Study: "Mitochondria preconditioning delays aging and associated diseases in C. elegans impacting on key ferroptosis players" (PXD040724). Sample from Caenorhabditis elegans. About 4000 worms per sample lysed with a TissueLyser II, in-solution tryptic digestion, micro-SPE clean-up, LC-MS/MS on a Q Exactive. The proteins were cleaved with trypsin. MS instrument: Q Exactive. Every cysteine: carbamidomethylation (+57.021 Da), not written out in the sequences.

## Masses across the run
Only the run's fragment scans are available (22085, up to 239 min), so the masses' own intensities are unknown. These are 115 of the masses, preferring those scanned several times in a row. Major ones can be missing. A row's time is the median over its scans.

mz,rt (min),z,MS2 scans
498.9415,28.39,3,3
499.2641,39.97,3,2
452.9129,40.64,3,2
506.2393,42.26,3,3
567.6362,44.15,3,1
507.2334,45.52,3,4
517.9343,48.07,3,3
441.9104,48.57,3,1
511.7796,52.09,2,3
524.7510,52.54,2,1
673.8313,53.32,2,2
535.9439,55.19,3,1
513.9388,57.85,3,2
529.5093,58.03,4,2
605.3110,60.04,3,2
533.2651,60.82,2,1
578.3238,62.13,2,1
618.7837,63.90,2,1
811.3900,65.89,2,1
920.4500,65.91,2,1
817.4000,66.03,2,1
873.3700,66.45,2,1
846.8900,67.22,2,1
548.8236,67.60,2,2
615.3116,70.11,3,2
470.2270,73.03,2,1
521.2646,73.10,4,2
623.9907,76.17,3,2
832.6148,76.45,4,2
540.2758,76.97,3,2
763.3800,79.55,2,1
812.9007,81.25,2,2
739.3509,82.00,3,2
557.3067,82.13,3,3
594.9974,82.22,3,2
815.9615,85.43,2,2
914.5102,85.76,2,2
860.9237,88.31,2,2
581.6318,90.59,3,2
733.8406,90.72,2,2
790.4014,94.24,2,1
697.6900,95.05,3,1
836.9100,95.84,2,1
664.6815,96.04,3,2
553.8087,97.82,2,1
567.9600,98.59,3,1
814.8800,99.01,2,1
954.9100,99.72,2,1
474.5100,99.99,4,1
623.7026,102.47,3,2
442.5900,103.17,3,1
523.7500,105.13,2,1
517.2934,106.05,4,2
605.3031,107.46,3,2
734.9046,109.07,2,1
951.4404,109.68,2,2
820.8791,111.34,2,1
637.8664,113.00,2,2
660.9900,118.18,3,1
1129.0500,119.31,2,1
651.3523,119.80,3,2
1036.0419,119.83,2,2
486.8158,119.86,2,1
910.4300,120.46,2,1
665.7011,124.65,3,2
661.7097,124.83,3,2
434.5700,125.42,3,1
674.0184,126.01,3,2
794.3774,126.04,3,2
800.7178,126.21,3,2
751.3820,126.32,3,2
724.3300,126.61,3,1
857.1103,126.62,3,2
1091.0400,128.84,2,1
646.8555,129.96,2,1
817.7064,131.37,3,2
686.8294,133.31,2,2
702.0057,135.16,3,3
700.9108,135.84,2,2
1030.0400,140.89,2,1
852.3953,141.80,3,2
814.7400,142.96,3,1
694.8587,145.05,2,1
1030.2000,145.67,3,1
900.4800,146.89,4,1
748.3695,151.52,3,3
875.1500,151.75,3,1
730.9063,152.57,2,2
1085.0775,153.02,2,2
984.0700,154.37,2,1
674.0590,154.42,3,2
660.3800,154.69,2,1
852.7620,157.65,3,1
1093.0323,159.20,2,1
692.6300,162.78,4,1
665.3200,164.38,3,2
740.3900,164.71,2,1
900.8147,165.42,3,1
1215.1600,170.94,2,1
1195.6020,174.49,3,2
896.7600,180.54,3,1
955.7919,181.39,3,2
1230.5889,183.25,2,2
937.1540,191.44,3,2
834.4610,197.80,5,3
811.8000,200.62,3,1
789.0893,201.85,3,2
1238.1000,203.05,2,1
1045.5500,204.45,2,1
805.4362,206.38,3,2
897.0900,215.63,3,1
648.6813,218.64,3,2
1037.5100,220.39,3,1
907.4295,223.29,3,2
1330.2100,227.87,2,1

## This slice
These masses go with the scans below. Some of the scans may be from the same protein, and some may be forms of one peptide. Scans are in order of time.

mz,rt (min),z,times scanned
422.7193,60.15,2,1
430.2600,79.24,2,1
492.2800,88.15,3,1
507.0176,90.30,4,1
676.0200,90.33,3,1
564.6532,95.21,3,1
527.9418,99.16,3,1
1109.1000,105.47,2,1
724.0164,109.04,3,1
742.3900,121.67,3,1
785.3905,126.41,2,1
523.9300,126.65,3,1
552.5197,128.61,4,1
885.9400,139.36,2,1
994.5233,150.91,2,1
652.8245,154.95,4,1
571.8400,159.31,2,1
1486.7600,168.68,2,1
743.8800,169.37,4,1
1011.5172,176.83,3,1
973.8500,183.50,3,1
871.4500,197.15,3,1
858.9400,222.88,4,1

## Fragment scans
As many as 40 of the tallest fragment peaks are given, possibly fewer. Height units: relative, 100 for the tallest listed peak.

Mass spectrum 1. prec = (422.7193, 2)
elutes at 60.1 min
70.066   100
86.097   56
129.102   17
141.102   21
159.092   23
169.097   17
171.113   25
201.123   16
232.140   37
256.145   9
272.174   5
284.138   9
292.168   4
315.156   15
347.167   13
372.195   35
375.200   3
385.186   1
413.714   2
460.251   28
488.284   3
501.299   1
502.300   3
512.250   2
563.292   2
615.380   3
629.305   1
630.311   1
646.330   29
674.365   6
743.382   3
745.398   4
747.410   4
Proposed peptides:
* TPWLDGR (confident)
Protein: Peptidyl-prolyl cis-trans isomerase 5 (cyn-5, P52013)
Fragment annotation: 232.140 y2 | 347.167 y3 | 460.251 y4 | 646.330 y5 | 743.382 y6 | 372.195 y6^2 | 385.186 b3 | 629.305 y5-NH3 | 315.156 y5-NH3^2 | 171.113 a2 | 413.714 prec-H2O^2 | 256.145 internal PW-CO | 284.138 internal PW | 512.250 internal PWLD | 70.066 imm(P) | 86.097 imm(L/I) | 159.092 imm(W)

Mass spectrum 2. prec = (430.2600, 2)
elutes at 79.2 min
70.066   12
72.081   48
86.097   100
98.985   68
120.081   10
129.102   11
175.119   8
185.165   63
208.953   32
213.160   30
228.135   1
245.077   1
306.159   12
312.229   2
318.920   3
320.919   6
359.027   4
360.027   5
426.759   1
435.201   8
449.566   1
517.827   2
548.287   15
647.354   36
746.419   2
Proposed peptides:
* LVVLEMR (probable)
Protein: Proteasome activator complex subunit 3 (psme-3, Q95PZ7)
Fragment annotation: 175.119 y1 | 306.159 y2 | 435.201 y3 | 548.287 y4 | 647.354 y5 | 746.419 y6 | 213.160 b2 | 312.229 b3 | 185.165 a2 | 72.081 imm(V) | 86.097 imm(L/I)

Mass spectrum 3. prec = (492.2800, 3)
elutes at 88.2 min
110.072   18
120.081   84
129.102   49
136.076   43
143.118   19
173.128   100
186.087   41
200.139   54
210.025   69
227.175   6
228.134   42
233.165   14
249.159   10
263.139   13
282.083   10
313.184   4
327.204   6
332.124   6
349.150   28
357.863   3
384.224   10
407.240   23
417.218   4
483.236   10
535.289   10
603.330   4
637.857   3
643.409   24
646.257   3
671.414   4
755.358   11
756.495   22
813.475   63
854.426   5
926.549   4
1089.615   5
Proposed peptides:
* TVGQYIPLWNKR (probable)
Protein: Cytochrome b-c1 complex subunit 10 (ucr-11, Q8MXI1)
Fragment annotation: 603.330 y4 | 813.475 y6 | 407.240 y6^2 | 926.549 y7 | 1089.615 y8 | 637.857 y10^2 | 173.128 a2 | 349.150 internal GQY | 136.076 imm(Y)

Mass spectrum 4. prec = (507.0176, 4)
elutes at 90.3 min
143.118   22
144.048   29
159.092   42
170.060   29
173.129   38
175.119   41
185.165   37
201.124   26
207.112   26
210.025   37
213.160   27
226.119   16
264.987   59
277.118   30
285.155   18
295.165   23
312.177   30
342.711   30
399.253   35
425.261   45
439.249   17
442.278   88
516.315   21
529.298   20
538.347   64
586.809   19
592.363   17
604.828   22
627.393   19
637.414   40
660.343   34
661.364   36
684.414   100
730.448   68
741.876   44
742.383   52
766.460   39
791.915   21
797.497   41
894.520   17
Proposed peptides:
* VTDKVYFDMEIGGKPIGR (confident)
Protein: Peptidyl-prolyl cis-trans isomerase 5 (cyn-5, P52013)
Fragment annotation: 175.119 y1 | 442.278 y4 | 627.393 y6 | 684.414 y7 | 342.711 y7^2 | 797.497 y8 | 399.253 y8^2 | 529.298 y10^2 | 586.809 y11^2 | 660.343 y12^2 | 741.876 y13^2 | 201.124 b2 | 173.129 a2 | 742.383 y13^2+i
Likely interfering peptide: WAGKDENIAAAQEVLLHR (4+, m/z 506.02): 312.177 y2 | 425.261 y3 | 538.347 y4 | 637.414 y5 | 766.460 y6 | 894.520 y7

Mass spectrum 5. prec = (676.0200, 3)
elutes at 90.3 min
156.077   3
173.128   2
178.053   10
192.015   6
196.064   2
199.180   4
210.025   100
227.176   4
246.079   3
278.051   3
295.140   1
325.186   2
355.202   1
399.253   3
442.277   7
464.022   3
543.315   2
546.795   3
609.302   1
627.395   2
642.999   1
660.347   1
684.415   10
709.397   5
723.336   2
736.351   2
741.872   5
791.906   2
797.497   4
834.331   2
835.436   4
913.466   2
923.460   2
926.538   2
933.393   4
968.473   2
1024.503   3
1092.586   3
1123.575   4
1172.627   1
Proposed peptides:
* VTDKVYFDMEIGGKPIGR picked at isotope +1 (confident)
Protein: Peptidyl-prolyl cis-trans isomerase 5 (cyn-5, P52013)
Fragment annotation: 442.277 y4 | 627.395 y6 | 684.415 y7 | 797.497 y8 | 399.253 y8^2 | 926.538 y9 | 1172.627 y11 | 660.347 y12^2 | 741.872 y13^2 | 543.315 b5 | 968.473 b8 | 835.436 b7-H2O | 173.128 a2

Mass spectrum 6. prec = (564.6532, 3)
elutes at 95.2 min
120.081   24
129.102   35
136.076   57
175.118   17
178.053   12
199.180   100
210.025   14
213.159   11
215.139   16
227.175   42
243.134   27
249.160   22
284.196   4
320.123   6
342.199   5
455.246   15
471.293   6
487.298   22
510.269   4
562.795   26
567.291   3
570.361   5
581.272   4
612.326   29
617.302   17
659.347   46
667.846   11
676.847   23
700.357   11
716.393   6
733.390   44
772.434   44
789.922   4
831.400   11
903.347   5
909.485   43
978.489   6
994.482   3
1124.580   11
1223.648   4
Proposed peptides:
* LILEVSQHLGDNVVR (confident)
Protein: ATP synthase subunit beta, mitochondrial (atp-2, P46561)
Fragment annotation: 175.118 y1 | 487.298 y4 | 659.347 y6 | 772.434 y7 | 909.485 y8 | 455.246 y8^2 | 1124.580 y10 | 562.795 y10^2 | 1223.648 y11 | 612.326 y11^2 | 676.847 y12^2 | 733.390 y13^2 | 789.922 y14^2 | 227.175 b2 | 510.269 y9-H2O^2 | 667.846 y12-H2O^2 | 199.180 a2 | 215.139 internal LE-CO | 243.134 internal LE

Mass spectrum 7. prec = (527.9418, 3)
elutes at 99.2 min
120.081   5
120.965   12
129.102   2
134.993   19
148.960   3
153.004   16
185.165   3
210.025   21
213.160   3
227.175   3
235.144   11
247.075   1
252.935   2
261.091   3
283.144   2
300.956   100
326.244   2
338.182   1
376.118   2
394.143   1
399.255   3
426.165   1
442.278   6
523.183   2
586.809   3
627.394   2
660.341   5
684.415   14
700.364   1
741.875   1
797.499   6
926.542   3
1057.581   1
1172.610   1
Relative to scan 4, this peptide measures about 443.24 Da lighter. Shared peaks include that scan's y4, y6, y7, y8, y8^2, y11^2, y12^2 and y13^2.
Proposed peptides:
* VYFDMEIGGKPIGR (confident)
Protein: Peptidyl-prolyl cis-trans isomerase 5 (cyn-5, P52013)
Fragment annotation: 442.278 y4 | 627.394 y6 | 684.415 y7 | 797.499 y8 | 399.255 y8^2 | 926.542 y9 | 1057.581 y10 | 1172.610 y11 | 586.809 y11^2 | 660.341 y12^2 | 741.875 y13^2 | 235.144 a2 | 376.118 internal DME | 394.143 internal FDM | 426.165 internal YFD | 523.183 internal FDME | 120.081 imm(F)

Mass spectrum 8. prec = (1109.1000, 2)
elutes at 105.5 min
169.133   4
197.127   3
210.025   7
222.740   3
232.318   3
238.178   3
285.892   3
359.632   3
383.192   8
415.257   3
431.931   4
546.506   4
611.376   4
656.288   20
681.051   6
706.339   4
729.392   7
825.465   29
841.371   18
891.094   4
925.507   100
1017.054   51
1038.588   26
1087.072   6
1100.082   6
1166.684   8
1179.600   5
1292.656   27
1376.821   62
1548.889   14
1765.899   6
Proposed peptides:
* GQPVADTGDPIKIPVGPETLGR (probable)
Protein: ATP synthase subunit beta, mitochondrial (atp-2, P46561)
Fragment annotation: 729.392 y7 | 925.507 y9 | 1038.588 y10 | 1166.684 y11 | 1376.821 y13 | 1548.889 y15 | 825.465 y16^2 | 841.371 b9 | 1179.600 b12 | 1100.082 prec-H2O^2 | 169.133 internal PV-CO | 197.127 internal PV | 383.192 internal PVAD

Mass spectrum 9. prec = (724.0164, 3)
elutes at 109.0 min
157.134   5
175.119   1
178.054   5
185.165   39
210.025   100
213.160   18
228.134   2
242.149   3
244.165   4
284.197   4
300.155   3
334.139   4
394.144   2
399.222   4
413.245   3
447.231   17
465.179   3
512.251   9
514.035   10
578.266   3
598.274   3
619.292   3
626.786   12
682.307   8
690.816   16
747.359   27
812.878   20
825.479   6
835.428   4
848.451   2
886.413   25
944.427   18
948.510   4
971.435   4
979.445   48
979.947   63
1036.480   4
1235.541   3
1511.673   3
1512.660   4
Proposed peptides:
* VIADFMIQGGDFTRGDGTGGR (confident)
Protein: Peptidyl-prolyl cis-trans isomerase 5 (cyn-5, P52013)
Fragment annotation: 175.119 y1 | 447.231 y5 | 512.251 y10^2 | 598.274 y12^2 | 626.786 y13^2 | 690.816 y14^2 | 747.359 y15^2 | 812.878 y16^2 | 886.413 y17^2 | 979.445 y19^2 | 213.160 b2 | 284.197 b3 | 399.222 b4 | 1235.541 y13-NH3 | 682.307 y14-NH3^2 | 185.165 a2 | 242.149 internal IQ | 300.155 internal IAD | 334.139 internal ADF | 394.144 internal DFM | 465.179 internal ADFM | 979.947 y19^2+i

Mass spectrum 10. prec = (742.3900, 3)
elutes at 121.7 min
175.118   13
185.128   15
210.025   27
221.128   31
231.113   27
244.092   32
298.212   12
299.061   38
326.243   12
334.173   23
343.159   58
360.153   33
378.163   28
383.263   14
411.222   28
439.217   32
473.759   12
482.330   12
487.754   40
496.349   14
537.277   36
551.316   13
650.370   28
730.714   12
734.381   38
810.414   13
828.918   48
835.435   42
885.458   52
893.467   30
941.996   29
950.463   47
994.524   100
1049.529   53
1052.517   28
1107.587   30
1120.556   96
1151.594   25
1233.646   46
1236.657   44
Proposed peptides:
* QDVIIAASGHIAVDTPFSVER (confident)
Protein: Peptidyl-prolyl cis-trans isomerase 5 (cyn-5, P52013)
Fragment annotation: 175.118 y1 | 734.381 y6 | 835.435 y7 | 950.463 y8 | 1049.529 y9 | 1120.556 y10 | 1233.646 y11 | 828.918 y16^2 | 885.458 y17^2 | 941.996 y18^2 | 244.092 b2 | 343.159 b3 | 439.217 b4-NH3 | 551.316 b5-H2O | 487.754 b10-H2O^2 | 185.128 internal IA | 298.212 internal IIA | 326.243 internal VII | 334.173 internal FSV

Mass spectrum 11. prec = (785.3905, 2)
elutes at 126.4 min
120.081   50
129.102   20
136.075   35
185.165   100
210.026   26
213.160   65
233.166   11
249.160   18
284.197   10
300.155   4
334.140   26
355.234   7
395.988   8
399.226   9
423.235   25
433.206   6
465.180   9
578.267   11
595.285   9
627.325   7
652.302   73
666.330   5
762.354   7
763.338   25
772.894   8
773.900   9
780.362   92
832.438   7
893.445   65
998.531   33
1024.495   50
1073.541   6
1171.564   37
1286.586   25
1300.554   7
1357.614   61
Relative to scan 9, the neutral mass is about 600.26 Da lighter. The peaks in common include scan 9's b2, b3 and b4.
Proposed peptides:
* VIADFMIQGGDFTR (confident)
Protein: Peptidyl-prolyl cis-trans isomerase 5 (cyn-5, P52013)
Fragment annotation: 423.235 y3 | 595.285 y5 | 652.302 y6 | 780.362 y7 | 893.445 y8 | 1024.495 y9 | 1171.564 y10 | 1286.586 y11 | 1357.614 y12 | 213.160 b2 | 284.197 b3 | 399.226 b4 | 578.267 y5-NH3 | 762.354 y7-H2O | 763.338 y7-NH3 | 185.165 a2 | 300.155 internal IAD | 334.140 internal ADF | 465.180 internal ADFM | 120.081 imm(F)

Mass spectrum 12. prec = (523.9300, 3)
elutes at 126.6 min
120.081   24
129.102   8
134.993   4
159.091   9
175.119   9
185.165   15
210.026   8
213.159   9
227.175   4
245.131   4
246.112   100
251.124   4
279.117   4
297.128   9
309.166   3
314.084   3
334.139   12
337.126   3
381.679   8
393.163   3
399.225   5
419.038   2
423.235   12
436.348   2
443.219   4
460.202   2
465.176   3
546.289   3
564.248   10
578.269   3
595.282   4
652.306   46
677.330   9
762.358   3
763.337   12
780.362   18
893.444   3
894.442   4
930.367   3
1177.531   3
Same neutral mass as scan 11, in a different charge state and at about the same time. Shared peaks include scan 11's b2, b4, y3, y5, y6, y7 and y8.
Proposed peptides:
* VIADFMIQGGDFTR (confident)
Protein: Peptidyl-prolyl cis-trans isomerase 5 (cyn-5, P52013)
Fragment annotation: 175.119 y1 | 423.235 y3 | 595.282 y5 | 652.306 y6 | 780.362 y7 | 893.444 y8 | 213.159 b2 | 399.225 b4 | 546.289 b5 | 677.330 b6 | 762.358 y7-H2O | 763.337 y7-NH3 | 381.679 y7-H2O^2 | 185.165 a2 | 245.131 internal MI | 279.117 internal FM | 334.139 internal ADF | 465.176 internal ADFM | 120.081 imm(F)

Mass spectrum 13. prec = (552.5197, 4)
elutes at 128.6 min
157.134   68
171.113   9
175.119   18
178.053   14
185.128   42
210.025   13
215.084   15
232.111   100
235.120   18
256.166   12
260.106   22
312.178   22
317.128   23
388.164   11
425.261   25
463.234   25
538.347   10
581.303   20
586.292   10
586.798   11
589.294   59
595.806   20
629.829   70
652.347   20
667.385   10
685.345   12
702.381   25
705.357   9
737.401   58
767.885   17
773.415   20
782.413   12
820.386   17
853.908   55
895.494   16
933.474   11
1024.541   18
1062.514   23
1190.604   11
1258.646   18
Proposed peptides:
* CVGAIGDFEPHELDELLHR (confident)
Protein: CaDmium Responsive (cdr-6, G5EET3)
Fragment annotation: 175.119 y1 | 312.178 y2 | 425.261 y3 | 538.347 y4 | 667.385 y5 | 782.413 y6 | 895.494 y7 | 1024.541 y8 | 581.303 y9^2 | 1258.646 y10 | 629.829 y10^2 | 463.234 y11^3 | 767.885 y12^2 | 853.908 y14^2 | 260.106 b2 | 317.128 b3 | 388.164 b4 | 685.345 y11-H2O^2 | 232.111 a2 | 157.134 internal AI-CO | 171.113 internal IG | 185.128 internal AI | 235.120 internal PH

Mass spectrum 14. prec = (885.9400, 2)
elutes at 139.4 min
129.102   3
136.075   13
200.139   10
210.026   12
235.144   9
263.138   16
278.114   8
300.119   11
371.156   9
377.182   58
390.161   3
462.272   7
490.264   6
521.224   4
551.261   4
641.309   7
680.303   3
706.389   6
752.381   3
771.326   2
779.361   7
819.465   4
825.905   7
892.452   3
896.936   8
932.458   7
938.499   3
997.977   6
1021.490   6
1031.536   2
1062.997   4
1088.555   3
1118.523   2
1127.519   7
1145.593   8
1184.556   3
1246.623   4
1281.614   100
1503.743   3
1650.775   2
Proposed peptides:
* VYNIPYEIVESSMAR (confident)
Protein: CaDmium Responsive (cdr-6, G5EET3)
Fragment annotation: 551.261 y5 | 680.303 y6 | 779.361 y7 | 892.452 y8 | 1021.490 y9 | 1184.556 y10 | 1281.614 y11 | 641.309 y11^2 | 263.138 b2 | 377.182 b3 | 490.264 b4 | 235.144 a2 | 462.272 a4 | 278.114 internal YN | 136.075 imm(Y)

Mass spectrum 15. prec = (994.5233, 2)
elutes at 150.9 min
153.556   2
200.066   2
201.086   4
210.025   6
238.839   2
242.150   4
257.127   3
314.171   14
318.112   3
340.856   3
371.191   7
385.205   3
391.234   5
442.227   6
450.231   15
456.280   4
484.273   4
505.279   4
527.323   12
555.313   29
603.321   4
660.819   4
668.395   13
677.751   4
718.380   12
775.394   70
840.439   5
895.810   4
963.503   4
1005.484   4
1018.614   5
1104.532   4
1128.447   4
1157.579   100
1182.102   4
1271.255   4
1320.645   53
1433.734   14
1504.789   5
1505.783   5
Proposed peptides:
* GIAELAIYPAVDPLDSTSR (probable)
Protein: ATP synthase subunit beta, mitochondrial (atp-2, P46561)
Fragment annotation: 450.231 y4 | 775.394 y7 | 1157.579 y11 | 1320.645 y12 | 660.819 y12^2 | 1433.734 y13 | 1504.789 y14 | 242.150 b3 | 371.191 b4 | 484.273 b5 | 555.313 b6 | 668.395 b7 | 456.280 a5 | 201.086 internal AE | 314.171 internal IAE | 385.205 internal AELA | 1505.783 y14+i

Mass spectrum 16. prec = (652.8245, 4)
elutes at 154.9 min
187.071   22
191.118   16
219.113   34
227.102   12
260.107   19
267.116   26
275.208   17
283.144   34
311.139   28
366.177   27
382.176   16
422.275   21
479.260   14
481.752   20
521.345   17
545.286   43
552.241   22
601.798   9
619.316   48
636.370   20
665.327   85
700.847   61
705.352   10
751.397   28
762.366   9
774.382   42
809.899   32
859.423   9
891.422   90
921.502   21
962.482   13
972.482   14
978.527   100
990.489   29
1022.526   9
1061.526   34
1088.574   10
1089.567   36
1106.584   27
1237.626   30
Proposed peptides:
* GELDHLPEVAFYMQGGIDDVFKK (confident)
Protein: ATP synthase subunit beta, mitochondrial (atp-2, P46561)
Fragment annotation: 275.208 y2 | 422.275 y3 | 521.345 y4 | 636.370 y5 | 751.397 y6 | 921.502 y8 | 978.527 y9 | 1106.584 y10 | 1237.626 y11 | 619.316 y11^2 | 700.847 y12^2 | 774.382 y13^2 | 809.899 y14^2 | 972.482 y17^2 | 187.071 b2 | 552.241 b5 | 665.327 b6 | 891.422 b8 | 990.489 b9 | 1061.526 b10 | 1088.574 y10-H2O | 1089.567 y10-NH3 | 545.286 y10-NH3^2 | 191.118 internal AF-CO | 219.113 internal AF | 227.102 internal PE | 260.107 internal MQ | 283.144 internal FY-CO | 311.139 internal FY | 366.177 internal LDH | 382.176 internal AFY | 479.260 internal LDHL

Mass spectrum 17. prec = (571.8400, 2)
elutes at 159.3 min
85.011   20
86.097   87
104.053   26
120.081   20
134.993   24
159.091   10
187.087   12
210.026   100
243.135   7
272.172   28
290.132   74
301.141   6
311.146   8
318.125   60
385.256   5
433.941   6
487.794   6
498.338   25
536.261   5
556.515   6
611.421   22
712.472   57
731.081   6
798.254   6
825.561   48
Proposed peptides:
* MWITLLIPR (confident)
Protein: Proteasome activator complex subunit 3 (psme-3, Q95PZ7)
Fragment annotation: 272.172 y2 | 385.256 y3 | 498.338 y4 | 611.421 y5 | 712.472 y6 | 825.561 y7 | 318.125 b2 | 290.132 a2 | 86.097 imm(L/I) | 104.053 imm(M) | 159.091 imm(W)

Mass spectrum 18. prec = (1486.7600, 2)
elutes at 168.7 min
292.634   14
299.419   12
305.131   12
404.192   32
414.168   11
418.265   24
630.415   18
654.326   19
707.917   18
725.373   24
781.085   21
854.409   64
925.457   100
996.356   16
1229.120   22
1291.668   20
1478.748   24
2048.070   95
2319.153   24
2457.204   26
Proposed peptides:
* NFAAIHAEAPEFVEMSVEQEILVTGIK (probable)
Protein: ATP synthase subunit beta, mitochondrial (atp-2, P46561)
Fragment annotation: 418.265 y4 | 630.415 y6 | 2048.070 y18 | 2319.153 y21 | 404.192 b4 | 654.326 b6 | 725.373 b7 | 854.409 b8 | 925.457 b9

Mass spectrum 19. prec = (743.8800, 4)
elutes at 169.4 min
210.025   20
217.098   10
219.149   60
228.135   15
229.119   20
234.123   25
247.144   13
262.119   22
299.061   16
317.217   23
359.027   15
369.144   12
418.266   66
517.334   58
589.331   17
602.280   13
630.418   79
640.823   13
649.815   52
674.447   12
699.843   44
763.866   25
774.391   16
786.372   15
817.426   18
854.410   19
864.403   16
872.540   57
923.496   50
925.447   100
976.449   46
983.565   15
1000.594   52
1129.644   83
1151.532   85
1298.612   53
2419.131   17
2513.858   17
Same neutral mass as scan 18, in a different charge state. Shared peaks include that scan's b8, b9, y4 and y6.
Proposed peptides:
* NFAAIHAEAPEFVEMSVEQEILVTGIK (confident)
Protein: ATP synthase subunit beta, mitochondrial (atp-2, P46561)
Fragment annotation: 317.217 y3 | 418.266 y4 | 517.334 y5 | 630.418 y6 | 872.540 y8 | 1000.594 y9 | 1129.644 y10 | 262.119 b2 | 854.410 b8 | 925.447 b9 | 1151.532 b11 | 1298.612 b12 | 649.815 b12^2 | 763.866 b14^2 | 983.565 y9-NH3 | 864.403 b16-NH3^2 | 234.123 a2 | 219.149 internal FV-CO | 229.119 internal VE | 247.144 internal FV | 602.280 internal PEFVE

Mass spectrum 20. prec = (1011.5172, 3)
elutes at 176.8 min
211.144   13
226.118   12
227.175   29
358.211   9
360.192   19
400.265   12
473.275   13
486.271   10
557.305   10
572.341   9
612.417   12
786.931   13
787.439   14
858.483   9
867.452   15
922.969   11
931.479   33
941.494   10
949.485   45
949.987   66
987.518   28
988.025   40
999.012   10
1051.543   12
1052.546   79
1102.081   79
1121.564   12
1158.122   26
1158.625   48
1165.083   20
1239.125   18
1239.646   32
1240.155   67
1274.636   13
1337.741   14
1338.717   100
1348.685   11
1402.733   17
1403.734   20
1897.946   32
Proposed peptides:
* GAPIFAFSSGTVPCNENLAQLMDLVRPK (probable)
Protein: Proteasome activator complex subunit 3 (psme-3, Q95PZ7)
Fragment annotation: 400.265 y3 | 612.417 y5 | 858.483 y7 | 1897.946 y16 | 949.485 y16^2 | 999.012 y17^2 | 1121.564 y20^2 | 1165.083 y21^2 | 226.118 b3 | 486.271 b5 | 557.305 b6 | 949.987 y16^2+i

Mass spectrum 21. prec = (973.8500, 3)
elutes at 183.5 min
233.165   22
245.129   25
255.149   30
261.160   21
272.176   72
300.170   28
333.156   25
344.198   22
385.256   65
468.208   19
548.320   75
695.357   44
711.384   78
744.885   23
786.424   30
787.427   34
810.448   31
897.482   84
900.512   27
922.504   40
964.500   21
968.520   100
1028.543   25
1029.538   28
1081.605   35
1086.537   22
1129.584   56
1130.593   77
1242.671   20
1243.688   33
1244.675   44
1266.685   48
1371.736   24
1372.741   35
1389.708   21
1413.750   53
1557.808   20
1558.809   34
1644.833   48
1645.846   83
Proposed peptides:
* FLFGDKITPTDATVFGQLASVYYPLR (probable)
Protein: CaDmium Responsive (cdr-6, G5EET3)
Fragment annotation: 385.256 y3 | 548.320 y4 | 711.384 y5 | 810.448 y6 | 897.482 y7 | 968.520 y8 | 1081.605 y9 | 1266.685 y11 | 1413.750 y12 | 261.160 b2 | 922.504 b8 | 1389.708 b13-H2O | 695.357 b13-H2O^2 | 744.885 b14-H2O^2 | 233.165 a2 | 333.156 internal FGQ

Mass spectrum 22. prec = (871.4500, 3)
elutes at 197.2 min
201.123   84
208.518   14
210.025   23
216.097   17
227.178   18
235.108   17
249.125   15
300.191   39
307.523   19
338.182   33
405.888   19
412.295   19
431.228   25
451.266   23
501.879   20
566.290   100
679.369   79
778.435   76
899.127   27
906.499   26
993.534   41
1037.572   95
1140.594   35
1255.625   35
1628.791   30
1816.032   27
Proposed peptides:
* FTSLAPAALLDQEDFSQVLDLYR (probable)
Protein: Translation initiation factor eIF2B subunit alpha (ZK1098.4, P34604)
Fragment annotation: 338.182 y2 | 451.266 y3 | 566.290 y4 | 679.369 y5 | 778.435 y6 | 906.499 y7 | 993.534 y8 | 1140.594 y9 | 1255.625 y10 | 249.125 b2 | 431.228 b4-H2O | 201.123 internal SL | 216.097 internal SQ | 235.108 internal FS

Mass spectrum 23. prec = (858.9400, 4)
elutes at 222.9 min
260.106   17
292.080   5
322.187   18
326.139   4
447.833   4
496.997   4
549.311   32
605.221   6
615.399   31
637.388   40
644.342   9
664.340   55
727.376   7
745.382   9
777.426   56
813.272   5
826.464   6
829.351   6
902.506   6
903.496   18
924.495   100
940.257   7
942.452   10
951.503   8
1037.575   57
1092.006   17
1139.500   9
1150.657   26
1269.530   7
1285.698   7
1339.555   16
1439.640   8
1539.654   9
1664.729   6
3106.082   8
Proposed peptides:
* VCLTGLTVAEYFRDQEGQDVLLFIDNIFR picked at isotope +1 (probable)
Protein: ATP synthase subunit beta, mitochondrial (atp-2, P46561)
Fragment annotation: 322.187 y2 | 549.311 y4 | 664.340 y5 | 777.426 y6 | 924.495 y7 | 1037.575 y8 | 1150.657 y9 | 260.106 b2 | 644.342 b6 | 1092.006 b19^2 | 727.376 b7-H2O

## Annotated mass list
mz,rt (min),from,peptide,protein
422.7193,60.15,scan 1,TPWLDGR,cyn-5
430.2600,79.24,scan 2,LVVLEMR,psme-3
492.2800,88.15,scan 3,TVGQYIPLWNKR,ucr-11
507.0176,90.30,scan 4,VTDKVYFDMEIGGKPIGR,cyn-5
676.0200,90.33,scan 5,VTDKVYFDMEIGGKPIGR picked at isotope +1,cyn-5
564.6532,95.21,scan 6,LILEVSQHLGDNVVR,atp-2
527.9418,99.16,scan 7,VYFDMEIGGKPIGR,cyn-5
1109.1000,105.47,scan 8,GQPVADTGDPIKIPVGPETLGR,atp-2
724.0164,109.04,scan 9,VIADFMIQGGDFTRGDGTGGR,cyn-5
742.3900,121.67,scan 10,QDVIIAASGHIAVDTPFSVER,cyn-5
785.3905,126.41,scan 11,VIADFMIQGGDFTR,cyn-5
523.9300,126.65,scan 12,VIADFMIQGGDFTR,cyn-5
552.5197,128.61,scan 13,CVGAIGDFEPHELDELLHR,cdr-6
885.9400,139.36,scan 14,VYNIPYEIVESSMAR,cdr-6
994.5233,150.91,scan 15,GIAELAIYPAVDPLDSTSR,atp-2
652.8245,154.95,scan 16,GELDHLPEVAFYMQGGIDDVFKK,atp-2
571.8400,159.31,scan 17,MWITLLIPR,psme-3
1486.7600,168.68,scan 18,NFAAIHAEAPEFVEMSVEQEILVTGIK,atp-2
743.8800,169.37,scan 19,NFAAIHAEAPEFVEMSVEQEILVTGIK,atp-2
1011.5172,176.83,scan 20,GAPIFAFSSGTVPCNENLAQLMDLVRPK,psme-3
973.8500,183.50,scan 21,FLFGDKITPTDATVFGQLASVYYPLR,cdr-6
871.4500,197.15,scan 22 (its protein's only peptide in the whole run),FTSLAPAALLDQEDFSQVLDLYR,ZK1098.4 (rests on one peptide)
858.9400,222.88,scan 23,VCLTGLTVAEYFRDQEGQDVLLFIDNIFR picked at isotope +1,atp-2

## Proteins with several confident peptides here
- Scans 1, 4, 5, 7, 9, 10, 11 and 12: 6 peptides of Peptidyl-prolyl cis-trans isomerase 5 (cyn-5, P52013). These scans cover residues 27-44, 81-101, 144-150 and 180-200 of its 204 residues.
- Scans 2, 17 and 20: 3 peptides of Proteasome activator complex subunit 3 (psme-3, Q95PZ7). These scans cover residues 92-119, 132-140 and 213-219 of its 248 residues.
- Scans 6, 8, 15, 16, 18, 19 and 23: 6 peptides of ATP synthase subunit beta, mitochondrial (atp-2, P46561). These scans cover residues 104-118, 131-152, 171-197, 291-319, 397-415 and 506-528 of its 538 residues.
- Scans 13, 14 and 21: 3 peptides of CaDmium Responsive (cdr-6, G5EET3). These scans cover residues 73-87, 189-207 and 220-245 of its 277 residues.